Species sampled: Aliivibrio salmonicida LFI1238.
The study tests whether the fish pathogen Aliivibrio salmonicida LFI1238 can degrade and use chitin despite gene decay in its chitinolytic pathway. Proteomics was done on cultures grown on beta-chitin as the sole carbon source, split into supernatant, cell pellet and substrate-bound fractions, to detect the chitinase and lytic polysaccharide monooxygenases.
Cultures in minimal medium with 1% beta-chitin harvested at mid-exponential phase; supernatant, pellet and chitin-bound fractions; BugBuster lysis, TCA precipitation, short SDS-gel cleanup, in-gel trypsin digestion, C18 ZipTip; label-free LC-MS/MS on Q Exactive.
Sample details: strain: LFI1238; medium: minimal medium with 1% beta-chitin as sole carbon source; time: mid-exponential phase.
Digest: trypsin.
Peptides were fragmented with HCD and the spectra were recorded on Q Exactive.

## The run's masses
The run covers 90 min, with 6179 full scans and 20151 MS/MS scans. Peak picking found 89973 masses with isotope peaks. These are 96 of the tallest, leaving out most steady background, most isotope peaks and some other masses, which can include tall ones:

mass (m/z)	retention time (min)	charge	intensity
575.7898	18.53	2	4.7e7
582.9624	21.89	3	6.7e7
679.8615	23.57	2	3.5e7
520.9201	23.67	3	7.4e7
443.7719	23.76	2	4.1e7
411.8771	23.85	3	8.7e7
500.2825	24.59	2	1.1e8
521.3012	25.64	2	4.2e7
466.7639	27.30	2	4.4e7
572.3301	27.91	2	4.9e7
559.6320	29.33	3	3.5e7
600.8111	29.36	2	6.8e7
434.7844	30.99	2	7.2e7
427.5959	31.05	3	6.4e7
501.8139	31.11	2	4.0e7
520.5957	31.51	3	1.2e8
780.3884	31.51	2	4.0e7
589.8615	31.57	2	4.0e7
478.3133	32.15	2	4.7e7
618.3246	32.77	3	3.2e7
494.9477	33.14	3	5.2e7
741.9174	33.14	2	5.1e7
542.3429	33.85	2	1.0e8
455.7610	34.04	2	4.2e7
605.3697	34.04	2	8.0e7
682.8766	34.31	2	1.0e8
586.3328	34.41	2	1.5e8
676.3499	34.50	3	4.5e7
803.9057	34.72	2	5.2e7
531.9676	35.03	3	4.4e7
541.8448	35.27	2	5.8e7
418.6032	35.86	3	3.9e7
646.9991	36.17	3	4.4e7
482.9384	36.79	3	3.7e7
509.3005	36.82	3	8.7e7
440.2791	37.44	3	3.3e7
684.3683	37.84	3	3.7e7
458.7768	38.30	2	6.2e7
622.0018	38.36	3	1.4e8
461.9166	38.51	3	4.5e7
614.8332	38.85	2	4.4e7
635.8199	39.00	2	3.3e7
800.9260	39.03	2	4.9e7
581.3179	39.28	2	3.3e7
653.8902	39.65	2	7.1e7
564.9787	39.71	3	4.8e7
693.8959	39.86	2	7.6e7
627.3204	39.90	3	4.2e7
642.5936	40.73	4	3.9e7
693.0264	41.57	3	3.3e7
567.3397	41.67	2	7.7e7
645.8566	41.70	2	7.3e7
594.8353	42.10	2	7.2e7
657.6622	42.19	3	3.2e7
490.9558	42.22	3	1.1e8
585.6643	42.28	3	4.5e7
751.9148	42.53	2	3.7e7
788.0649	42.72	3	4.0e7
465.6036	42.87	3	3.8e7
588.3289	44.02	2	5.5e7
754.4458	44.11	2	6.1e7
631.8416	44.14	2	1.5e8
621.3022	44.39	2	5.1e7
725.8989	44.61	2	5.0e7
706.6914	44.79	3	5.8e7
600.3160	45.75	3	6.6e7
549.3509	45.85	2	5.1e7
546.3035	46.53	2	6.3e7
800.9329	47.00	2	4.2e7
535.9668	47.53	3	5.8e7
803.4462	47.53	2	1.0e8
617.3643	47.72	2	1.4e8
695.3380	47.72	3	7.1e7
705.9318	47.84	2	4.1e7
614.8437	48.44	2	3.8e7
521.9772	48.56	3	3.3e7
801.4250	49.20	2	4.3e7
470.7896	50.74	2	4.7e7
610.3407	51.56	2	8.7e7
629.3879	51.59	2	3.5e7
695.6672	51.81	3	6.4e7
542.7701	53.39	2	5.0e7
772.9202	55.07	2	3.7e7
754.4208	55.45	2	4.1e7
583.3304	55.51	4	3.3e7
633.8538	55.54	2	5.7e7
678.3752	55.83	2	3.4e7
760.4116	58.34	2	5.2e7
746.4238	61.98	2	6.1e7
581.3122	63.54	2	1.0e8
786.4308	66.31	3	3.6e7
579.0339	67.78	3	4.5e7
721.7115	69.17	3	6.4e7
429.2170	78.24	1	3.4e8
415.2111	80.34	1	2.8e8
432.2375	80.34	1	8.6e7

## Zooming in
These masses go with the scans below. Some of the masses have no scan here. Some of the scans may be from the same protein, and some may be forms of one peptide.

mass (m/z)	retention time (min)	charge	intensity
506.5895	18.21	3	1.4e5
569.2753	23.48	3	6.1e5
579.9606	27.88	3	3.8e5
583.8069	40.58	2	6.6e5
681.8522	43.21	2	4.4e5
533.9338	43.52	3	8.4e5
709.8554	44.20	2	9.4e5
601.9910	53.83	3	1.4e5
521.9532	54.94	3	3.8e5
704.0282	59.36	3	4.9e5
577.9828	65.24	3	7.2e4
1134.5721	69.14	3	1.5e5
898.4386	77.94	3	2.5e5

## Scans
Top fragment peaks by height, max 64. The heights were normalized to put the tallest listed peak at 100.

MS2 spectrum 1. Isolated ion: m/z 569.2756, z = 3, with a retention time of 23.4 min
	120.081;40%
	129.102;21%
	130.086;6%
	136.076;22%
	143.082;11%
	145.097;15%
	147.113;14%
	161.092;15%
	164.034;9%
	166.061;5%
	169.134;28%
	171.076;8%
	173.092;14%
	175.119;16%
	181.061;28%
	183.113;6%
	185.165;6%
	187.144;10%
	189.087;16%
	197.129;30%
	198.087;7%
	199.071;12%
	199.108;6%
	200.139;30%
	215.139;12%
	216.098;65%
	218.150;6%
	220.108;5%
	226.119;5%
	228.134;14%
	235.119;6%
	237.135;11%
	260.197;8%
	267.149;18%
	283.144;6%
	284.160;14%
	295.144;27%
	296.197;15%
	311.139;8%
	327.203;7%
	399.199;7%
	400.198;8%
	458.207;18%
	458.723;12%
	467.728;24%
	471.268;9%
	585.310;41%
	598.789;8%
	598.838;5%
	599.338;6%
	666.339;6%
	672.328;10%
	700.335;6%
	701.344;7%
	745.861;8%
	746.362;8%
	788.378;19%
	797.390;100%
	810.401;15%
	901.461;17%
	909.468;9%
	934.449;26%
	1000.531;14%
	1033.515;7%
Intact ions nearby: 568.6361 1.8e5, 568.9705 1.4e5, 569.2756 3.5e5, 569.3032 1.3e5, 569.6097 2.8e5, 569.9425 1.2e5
Best candidate: SQFFYVHPDNPQAR
Reliability: confident, 99%
Source protein: YrdC-like domain-containing protein (VSAL_I1156, B6EJA9)
Fragment matches:
imm(F) 120.081
imm(Y) 136.076
y1 175.119
b2-H2O 198.087
b2-NH3 199.071
b2 216.098
int PQ 226.119
int HP 235.119
int VH 237.135
int FF-CO 267.149
int FY-CO 283.144
int FF 295.144
int FY 311.139
y7(2+) 399.199
int YVH 400.198
int FFY 458.207
y8-H2O(2+) 458.723
y8(2+) 467.728
y4 471.268
y5 585.310
y10(2+) 598.789
y11(2+) 672.328
y6 700.335
y12(2+) 745.861
y12(2+)+i 746.362
y7 797.390
y8 934.449
y9 1033.515

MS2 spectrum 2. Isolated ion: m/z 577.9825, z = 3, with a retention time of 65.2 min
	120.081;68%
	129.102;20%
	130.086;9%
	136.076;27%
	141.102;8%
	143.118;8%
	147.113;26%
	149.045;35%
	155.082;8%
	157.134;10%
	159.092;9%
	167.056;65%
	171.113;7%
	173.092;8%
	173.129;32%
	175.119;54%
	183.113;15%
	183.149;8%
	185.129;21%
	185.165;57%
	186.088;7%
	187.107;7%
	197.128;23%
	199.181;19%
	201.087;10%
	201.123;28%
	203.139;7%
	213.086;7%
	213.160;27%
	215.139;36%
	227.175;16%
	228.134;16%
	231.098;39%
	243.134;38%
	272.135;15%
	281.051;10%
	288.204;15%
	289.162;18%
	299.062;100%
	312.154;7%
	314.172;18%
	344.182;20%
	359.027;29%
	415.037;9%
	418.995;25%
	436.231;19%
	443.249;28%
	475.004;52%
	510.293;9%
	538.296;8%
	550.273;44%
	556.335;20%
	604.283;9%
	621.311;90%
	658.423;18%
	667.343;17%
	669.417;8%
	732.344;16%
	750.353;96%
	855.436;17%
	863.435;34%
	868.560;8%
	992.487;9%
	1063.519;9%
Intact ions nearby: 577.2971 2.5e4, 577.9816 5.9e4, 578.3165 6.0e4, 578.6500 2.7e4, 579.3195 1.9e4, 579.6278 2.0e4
Best candidate: IVTEILAEIEANFNR
Reliability: confident, 99%
Source protein: ABC transporter, ATP-binding domain (VSAL_I2482, B6EKB2)
Fragment matches:
imm(F) 120.081
y1 175.119
a2 185.165
b2 213.160
y2-NH3 272.135
y2 289.162
int LAE 314.172
int TEI 344.182
y3 436.231
b4 443.249
y4 550.273
b5 556.335
y5-NH3 604.283
y5 621.311
b6 669.417
y6-H2O 732.344
y6 750.353
y7 863.435
y8 992.487
y9 1063.519

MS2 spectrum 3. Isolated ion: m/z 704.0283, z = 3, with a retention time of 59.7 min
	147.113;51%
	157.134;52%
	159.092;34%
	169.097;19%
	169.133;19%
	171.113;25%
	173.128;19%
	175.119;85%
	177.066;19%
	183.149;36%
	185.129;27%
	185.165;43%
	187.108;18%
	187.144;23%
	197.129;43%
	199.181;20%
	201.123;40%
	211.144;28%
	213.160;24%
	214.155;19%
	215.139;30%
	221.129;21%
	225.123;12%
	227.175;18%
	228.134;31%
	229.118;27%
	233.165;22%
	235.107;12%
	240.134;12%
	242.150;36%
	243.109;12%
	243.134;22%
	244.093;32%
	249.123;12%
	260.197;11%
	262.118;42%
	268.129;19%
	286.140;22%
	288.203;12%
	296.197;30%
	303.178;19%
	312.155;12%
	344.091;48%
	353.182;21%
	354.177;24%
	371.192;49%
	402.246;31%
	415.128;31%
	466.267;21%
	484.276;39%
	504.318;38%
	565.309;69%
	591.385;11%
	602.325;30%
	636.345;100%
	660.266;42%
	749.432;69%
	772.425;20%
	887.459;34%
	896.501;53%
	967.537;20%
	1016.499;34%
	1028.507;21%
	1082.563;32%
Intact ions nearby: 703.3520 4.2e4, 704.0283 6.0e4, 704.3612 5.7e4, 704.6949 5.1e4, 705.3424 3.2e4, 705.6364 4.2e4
Best candidate: QLEIPTSMQDAFLAYVQR
Reliability: confident, 99%
Source protein: Phosphate transport regulator (VSAL_I2681, B6EM02)
Fragment matches:
y1 175.119
a2 214.155
b2-NH3 225.123
b2 242.150
int PTS-H2O 268.129
int PTS 286.140
y2 303.178
b3-H2O 353.182
b3 371.192
y3 402.246
b4-H2O 466.267
b4 484.276
y4 565.309
y5 636.345
int PTSMQD 660.266
y6 749.432
y7 896.501
y8 967.537
b9 1028.507
y9 1082.563

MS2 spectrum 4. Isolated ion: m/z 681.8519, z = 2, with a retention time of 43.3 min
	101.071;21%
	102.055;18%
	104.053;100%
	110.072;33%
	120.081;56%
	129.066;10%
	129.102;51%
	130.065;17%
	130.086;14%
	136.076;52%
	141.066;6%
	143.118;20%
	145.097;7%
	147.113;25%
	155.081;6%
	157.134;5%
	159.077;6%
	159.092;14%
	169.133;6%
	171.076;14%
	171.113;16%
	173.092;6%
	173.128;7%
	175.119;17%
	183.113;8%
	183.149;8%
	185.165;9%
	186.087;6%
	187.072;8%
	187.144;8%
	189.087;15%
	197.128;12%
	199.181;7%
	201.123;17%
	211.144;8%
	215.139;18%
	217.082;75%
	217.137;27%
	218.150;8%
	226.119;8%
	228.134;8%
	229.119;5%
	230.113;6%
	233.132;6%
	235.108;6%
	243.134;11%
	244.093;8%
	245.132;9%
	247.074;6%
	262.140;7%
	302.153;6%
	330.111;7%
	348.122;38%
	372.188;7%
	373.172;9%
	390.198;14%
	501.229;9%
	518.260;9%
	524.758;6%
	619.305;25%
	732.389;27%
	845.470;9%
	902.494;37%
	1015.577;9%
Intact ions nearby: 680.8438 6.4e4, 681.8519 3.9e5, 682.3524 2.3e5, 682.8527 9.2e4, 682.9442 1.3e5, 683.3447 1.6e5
Best candidate: TDMLGLLTQQDK
Reliability: confident, 99%
Source protein: Phosphate transport regulator (VSAL_I2681, B6EM02)
Fragment matches:
imm(Q) 101.071
imm(M) 104.053
y1-H2O 129.102
y1-NH3 130.086
int LG-CO 143.118
y1 147.113
int LG 171.113
int LT-CO 187.144
a2 189.087
int LT-H2O 197.128
int LT 215.139
b2 217.082
int ML-CO 217.137
int TQ 230.113
int QD 244.093
int ML 245.132
int DM 247.074
y2 262.140
int MLG 302.153
b3-H2O 330.111
b3 348.122
y3-H2O 372.188
y3-NH3 373.172
y3 390.198
y4-NH3 501.229
y4 518.260
y5 619.305
y6 732.389
y7 845.470
y8 902.494
y9 1015.577

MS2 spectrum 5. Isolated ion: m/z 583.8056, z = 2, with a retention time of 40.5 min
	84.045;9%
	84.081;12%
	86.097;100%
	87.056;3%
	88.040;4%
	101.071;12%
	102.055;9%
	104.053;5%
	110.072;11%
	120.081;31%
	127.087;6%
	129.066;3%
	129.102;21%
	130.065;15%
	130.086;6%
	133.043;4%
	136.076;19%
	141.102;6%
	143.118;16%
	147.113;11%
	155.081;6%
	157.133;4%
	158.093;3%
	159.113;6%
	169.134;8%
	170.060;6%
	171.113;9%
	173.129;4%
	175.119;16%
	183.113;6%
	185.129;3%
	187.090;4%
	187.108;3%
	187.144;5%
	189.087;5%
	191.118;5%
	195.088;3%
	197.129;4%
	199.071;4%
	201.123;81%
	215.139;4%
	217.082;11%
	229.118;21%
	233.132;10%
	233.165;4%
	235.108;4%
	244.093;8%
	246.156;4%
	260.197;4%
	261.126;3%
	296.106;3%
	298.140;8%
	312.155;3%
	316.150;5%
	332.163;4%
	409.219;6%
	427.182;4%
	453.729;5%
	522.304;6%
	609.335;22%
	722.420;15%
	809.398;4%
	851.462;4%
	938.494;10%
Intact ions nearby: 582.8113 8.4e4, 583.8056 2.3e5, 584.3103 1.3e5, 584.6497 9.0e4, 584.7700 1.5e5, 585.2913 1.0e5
Best candidate: DLSELSIYAR
Reliability: confident, 99%
Source protein: YrdC-like domain-containing protein (VSAL_I1156, B6EJA9)
Fragment matches:
imm(E-H2O) 84.045
imm(L/I) 86.097
a1 88.040
imm(E) 102.055
imm(Y) 136.076
y1-NH3 158.093
y1 175.119
int SE-CO 189.087
int SE-H2O 199.071
a2 201.123
int SE 217.082
b2 229.118
int YA 235.108
y2 246.156
b3-H2O 298.140
b3 316.150
y3 409.219
b4-H2O 427.182
y4 522.304
y5 609.335
y6 722.420
y7 851.462
y8 938.494

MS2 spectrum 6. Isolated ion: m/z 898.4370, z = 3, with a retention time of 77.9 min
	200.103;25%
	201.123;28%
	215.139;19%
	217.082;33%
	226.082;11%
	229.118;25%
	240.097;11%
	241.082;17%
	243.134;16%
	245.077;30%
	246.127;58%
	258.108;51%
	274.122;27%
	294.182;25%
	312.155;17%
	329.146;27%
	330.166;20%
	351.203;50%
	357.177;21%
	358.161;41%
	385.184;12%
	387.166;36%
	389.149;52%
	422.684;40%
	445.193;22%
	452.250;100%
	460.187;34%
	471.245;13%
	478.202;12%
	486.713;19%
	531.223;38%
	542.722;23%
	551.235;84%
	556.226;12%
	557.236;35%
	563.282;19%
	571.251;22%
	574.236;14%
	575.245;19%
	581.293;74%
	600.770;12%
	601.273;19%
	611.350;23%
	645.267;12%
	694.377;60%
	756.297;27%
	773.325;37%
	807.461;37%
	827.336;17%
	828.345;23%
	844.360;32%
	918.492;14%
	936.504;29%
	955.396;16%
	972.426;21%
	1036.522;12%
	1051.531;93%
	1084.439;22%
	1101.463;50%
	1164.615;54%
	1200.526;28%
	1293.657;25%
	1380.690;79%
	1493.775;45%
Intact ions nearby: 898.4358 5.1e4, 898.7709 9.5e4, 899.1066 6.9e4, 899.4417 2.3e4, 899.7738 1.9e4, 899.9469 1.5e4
Best candidate: C[Carbamidomethyl]LDAANQAQEVISELDELLETGFK
Reliability: confident, 99%
Source protein: Phosphate transport regulator (VSAL_I2681, B6EM02)
Fragment matches:
int QA 200.103
int IS 201.123
int EL-CO 215.139
int SE 217.082
int LD 229.118
int QE-H2O 240.097
int EL 243.134
int DE 245.077
a2 246.127
int QE 258.108
b2 274.122
y2 294.182
int ISE-H2O 312.155
int AQE 329.146
int ISE 330.166
y3 351.203
int QEV 357.177
int ELD 358.161
int AANQ 385.184
b3 389.149
int SELD 445.193
y4 452.250
b4 460.187
int LDEL 471.245
b5 531.223
y5-H2O 563.282
y5 581.293
b6 645.267
y6 694.377
b7-NH3 756.297
b7 773.325
y7 807.461
b8-NH3 827.336
b8 844.360
y8-H2O 918.492
y8 936.504
b9-NH3 955.396
b9 972.426
y9 1051.531
b10-NH3 1084.439
b10 1101.463
y10 1164.615
b11 1200.526
y11 1293.657
y12 1380.690
y13 1493.775

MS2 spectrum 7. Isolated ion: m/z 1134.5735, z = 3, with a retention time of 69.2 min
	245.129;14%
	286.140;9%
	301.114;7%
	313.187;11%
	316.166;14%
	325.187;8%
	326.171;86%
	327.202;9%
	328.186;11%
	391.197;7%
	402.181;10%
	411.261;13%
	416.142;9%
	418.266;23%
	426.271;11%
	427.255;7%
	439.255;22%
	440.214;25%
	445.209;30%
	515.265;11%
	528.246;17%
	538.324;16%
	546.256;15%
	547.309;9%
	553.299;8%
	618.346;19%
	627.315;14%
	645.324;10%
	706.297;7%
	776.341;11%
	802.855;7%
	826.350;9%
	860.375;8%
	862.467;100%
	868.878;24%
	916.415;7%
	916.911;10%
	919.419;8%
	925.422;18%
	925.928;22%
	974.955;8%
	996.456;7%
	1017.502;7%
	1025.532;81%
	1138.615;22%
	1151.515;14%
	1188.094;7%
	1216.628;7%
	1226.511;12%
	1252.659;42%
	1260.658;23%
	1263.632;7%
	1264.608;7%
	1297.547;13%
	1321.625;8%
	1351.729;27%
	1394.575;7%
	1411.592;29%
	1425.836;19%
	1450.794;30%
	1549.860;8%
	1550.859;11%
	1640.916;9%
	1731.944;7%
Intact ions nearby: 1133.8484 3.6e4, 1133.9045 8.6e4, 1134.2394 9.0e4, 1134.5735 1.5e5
Best candidate: unknown

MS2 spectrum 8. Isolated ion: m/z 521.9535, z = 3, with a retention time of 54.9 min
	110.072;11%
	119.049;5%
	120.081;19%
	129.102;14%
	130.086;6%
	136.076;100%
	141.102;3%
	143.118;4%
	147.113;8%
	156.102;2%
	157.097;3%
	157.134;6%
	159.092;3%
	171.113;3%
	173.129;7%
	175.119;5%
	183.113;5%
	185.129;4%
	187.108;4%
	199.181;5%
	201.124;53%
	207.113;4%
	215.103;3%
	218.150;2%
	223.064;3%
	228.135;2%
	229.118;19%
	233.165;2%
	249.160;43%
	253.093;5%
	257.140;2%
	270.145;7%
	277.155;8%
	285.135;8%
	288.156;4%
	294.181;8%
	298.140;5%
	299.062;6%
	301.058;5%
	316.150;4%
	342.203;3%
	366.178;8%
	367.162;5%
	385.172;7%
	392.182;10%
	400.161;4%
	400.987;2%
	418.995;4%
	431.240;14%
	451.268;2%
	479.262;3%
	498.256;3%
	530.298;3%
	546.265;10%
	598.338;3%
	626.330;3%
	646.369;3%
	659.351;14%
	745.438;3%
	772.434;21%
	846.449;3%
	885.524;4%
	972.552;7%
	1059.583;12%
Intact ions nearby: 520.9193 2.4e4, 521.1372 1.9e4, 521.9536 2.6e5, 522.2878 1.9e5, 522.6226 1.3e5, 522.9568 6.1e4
Best candidate: YLDISSILLDHFK
Reliability: confident, 99%
Source protein: ABC transporter, ATP-binding domain (VSAL_I2482, B6EKB2)
Fragment matches:
imm(H) 110.072
imm(F) 120.081
y1-H2O 129.102
y1-NH3 130.086
imm(Y) 136.076
y1 147.113
int IS-CO 173.129
int IS-H2O 183.113
int IS 201.124
int LD 229.118
a2 249.160
int DH 253.093
int HF-CO 257.140
int ISS-H2O 270.145
b2 277.155
int HF 285.135
int ISS 288.156
y2 294.181
int DIS-H2O 298.140
int DIS 316.150
int LDI 342.203
int LDH 366.178
b3 392.182
int DHF 400.161
y3 431.240
int LLDH 479.262
y9(2+) 530.298
y4 546.265
y5 659.351
y6 772.434
y7 885.524
y8 972.552
y9 1059.583

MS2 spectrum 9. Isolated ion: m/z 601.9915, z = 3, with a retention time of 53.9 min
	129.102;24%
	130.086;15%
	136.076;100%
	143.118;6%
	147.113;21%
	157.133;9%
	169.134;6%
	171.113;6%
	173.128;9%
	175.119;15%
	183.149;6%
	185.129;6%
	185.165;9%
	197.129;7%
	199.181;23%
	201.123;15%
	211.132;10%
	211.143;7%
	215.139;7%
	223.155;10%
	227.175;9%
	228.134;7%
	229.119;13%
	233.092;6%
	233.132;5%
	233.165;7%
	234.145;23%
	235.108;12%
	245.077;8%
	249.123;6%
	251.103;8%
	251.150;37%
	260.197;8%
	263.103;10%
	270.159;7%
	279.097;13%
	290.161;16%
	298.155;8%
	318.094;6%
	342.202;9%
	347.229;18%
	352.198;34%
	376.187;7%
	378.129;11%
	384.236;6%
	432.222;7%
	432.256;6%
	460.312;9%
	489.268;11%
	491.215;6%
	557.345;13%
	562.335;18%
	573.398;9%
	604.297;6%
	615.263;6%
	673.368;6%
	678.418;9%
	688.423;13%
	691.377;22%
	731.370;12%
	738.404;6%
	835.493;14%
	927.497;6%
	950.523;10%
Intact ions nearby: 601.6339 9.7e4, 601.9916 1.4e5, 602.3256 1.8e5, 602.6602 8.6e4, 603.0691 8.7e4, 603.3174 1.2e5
Best candidate: HLTPLEYDFDLLLSK
Reliability: confident, 99%
Source protein: ABC transporter, ATP-binding domain (VSAL_I2482, B6EKB2)
Fragment matches:
y1-H2O 129.102
y1-NH3 130.086
imm(Y) 136.076
y1 147.113
int LS-CO 173.128
int PL-CO 183.149
int LT-H2O 197.129
int LL-CO 199.181
int LS 201.123
int PL 211.143
int LT 215.139
a2 223.155
int LL 227.175
int DL 229.119
y2 234.145
int DF-CO 235.108
int YD-CO 251.103
b2 251.150
int DF 263.103
int YD 279.097
int DLL 342.202
y3 347.229
b3 352.198
int FDL 376.187
int DFD 378.129
y4 460.312
int FDLL 489.268
int DFDL 491.215
b5 562.335
y5 573.398
b6-H2O 673.368
y6 688.423
b6 691.377
y7 835.493
y8 950.523

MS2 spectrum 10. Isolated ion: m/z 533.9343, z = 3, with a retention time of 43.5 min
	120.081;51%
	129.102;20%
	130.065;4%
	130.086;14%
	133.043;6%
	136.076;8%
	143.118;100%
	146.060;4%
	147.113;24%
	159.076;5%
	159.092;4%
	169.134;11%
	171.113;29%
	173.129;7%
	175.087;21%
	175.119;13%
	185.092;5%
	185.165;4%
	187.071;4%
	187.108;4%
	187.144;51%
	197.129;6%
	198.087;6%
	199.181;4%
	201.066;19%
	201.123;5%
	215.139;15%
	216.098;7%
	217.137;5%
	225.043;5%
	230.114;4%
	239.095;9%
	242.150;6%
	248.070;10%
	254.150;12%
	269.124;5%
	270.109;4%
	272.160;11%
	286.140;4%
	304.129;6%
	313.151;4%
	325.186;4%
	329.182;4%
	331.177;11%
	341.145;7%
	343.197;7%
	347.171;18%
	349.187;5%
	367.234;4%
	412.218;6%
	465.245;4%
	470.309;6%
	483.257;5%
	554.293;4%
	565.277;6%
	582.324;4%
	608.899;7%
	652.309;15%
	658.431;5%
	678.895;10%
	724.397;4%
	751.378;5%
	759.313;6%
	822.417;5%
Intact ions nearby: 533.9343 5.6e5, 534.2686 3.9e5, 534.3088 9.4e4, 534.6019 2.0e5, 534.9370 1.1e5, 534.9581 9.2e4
Best candidate: no confident match

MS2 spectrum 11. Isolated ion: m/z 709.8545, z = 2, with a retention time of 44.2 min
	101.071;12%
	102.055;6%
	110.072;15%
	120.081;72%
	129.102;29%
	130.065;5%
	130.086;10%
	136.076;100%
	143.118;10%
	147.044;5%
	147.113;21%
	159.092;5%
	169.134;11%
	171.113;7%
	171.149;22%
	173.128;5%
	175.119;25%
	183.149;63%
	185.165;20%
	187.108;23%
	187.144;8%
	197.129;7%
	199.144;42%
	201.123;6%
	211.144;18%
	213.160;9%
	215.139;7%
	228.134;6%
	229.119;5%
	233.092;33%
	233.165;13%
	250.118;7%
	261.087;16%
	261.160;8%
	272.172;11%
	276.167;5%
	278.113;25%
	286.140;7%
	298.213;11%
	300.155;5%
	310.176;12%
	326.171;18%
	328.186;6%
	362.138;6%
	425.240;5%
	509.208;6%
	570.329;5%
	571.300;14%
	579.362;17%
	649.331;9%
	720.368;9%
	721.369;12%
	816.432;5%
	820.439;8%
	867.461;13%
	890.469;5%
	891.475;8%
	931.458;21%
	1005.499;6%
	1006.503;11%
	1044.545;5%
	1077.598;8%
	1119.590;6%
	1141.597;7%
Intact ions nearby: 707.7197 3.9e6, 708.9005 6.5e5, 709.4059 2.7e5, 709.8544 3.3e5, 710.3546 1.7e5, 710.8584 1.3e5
Best candidate: YNPIDVM[Oxidation]FLYK
Reliability: confident, 99%
Source protein: Phosphate transport regulator (VSAL_I2681, B6EM02)
Fragment matches:
imm(F) 120.081
y1-H2O 129.102
y1-NH3 130.086
imm(Y) 136.076
y1 147.113
a2 250.118
b2-NH3 261.087
b2 278.113
y2 310.176
int PID 326.171
int IDV 328.186
int DVM[Oxidation] 362.138
int PIDV 425.240
int DVM[Oxidation]F 509.208
y4 570.329
y9(2+) 571.300
y6 816.432
y7-CH4SO 867.461
y7 931.458
y8 1044.545
y9-CH4SO 1077.598
y9 1141.597
Another precursor seems to contribute: VVVLDAVAPYVDR, 2+, precursor 708.40. Ions: y1 175.119, b2 199.144, b3 298.213, y5 649.331, y6 720.368, y8 890.469, y9 1005.499

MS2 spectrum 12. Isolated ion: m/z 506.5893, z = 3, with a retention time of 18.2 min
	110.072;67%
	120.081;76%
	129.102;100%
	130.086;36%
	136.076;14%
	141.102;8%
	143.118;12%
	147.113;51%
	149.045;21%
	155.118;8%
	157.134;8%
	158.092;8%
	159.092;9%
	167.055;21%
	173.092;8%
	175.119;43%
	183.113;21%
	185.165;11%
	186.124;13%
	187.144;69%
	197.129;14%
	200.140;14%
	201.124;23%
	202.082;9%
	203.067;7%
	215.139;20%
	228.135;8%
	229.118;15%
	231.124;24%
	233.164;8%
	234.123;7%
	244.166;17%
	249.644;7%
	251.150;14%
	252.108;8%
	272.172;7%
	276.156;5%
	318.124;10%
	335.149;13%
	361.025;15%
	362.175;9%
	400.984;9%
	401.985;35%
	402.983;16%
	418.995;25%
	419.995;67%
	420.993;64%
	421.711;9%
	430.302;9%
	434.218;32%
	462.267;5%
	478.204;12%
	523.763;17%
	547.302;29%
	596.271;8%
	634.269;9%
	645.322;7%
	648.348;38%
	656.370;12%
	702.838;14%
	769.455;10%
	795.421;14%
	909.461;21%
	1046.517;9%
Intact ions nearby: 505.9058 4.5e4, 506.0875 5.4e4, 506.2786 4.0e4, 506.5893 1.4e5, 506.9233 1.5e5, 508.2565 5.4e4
Best candidate: LDDKHNFTLVC[Carbamidomethyl]R
Reliability: confident, 99%
Source protein: YrdC-like domain-containing protein (VSAL_I1156, B6EJA9)
Fragment matches:
imm(H) 110.072
imm(F) 120.081
y1-NH3 158.092
y1 175.119
a2 201.124
b2 229.118
y2-NH3 318.124
y2 335.149
b6(2+) 362.175
y3 434.218
y8(2+) 523.763
y4 547.302
y10(2+) 645.322
y5 648.348
y11(2+) 702.838
y6 795.421
y7 909.461
y8 1046.517

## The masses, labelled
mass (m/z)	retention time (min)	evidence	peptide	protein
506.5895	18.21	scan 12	LDDKHNFTLVC[Carbamidomethyl]R	YrdC-like domain-containing protein (B6EJA9)
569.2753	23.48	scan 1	SQFFYVHPDNPQAR	YrdC-like domain-containing protein (B6EJA9)
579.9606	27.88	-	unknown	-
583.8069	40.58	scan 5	DLSELSIYAR	YrdC-like domain-containing protein (B6EJA9)
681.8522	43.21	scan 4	TDMLGLLTQQDK	Phosphate transport regulator (B6EM02)
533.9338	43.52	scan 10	unknown	-
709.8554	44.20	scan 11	YNPIDVM[Oxidation]FLYK	Phosphate transport regulator (B6EM02)
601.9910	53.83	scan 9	HLTPLEYDFDLLLSK	ABC transporter, ATP-binding domain (B6EKB2)
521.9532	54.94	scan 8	YLDISSILLDHFK	ABC transporter, ATP-binding domain (B6EKB2)
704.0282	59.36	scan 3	QLEIPTSMQDAFLAYVQR	Phosphate transport regulator (B6EM02)
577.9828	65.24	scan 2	IVTEILAEIEANFNR	ABC transporter, ATP-binding domain (B6EKB2)
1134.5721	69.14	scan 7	unknown	-
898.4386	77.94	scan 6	C[Carbamidomethyl]LDAANQAQEVISELDELLETGFK	Phosphate transport regulator (B6EM02)

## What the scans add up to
- Scans 1, 5 and 12: 3 peptides of YrdC-like domain-containing protein (VSAL_I1156, B6EJA9). These scans cover residues 2-15 and 59-80 of its 206 residues.
- Scans 2, 8 and 9: 3 peptides of ABC transporter, ATP-binding domain (VSAL_I2482, B6EKB2). These scans cover residues 166-180, 384-398 and 870-882 of its 976 residues.
- Scans 3, 4, 6 and 11: 4 peptides of Phosphate transport regulator (VSAL_I2681, B6EM02). These scans cover residues 83-94, 110-151 and 190-200 of its 226 residues.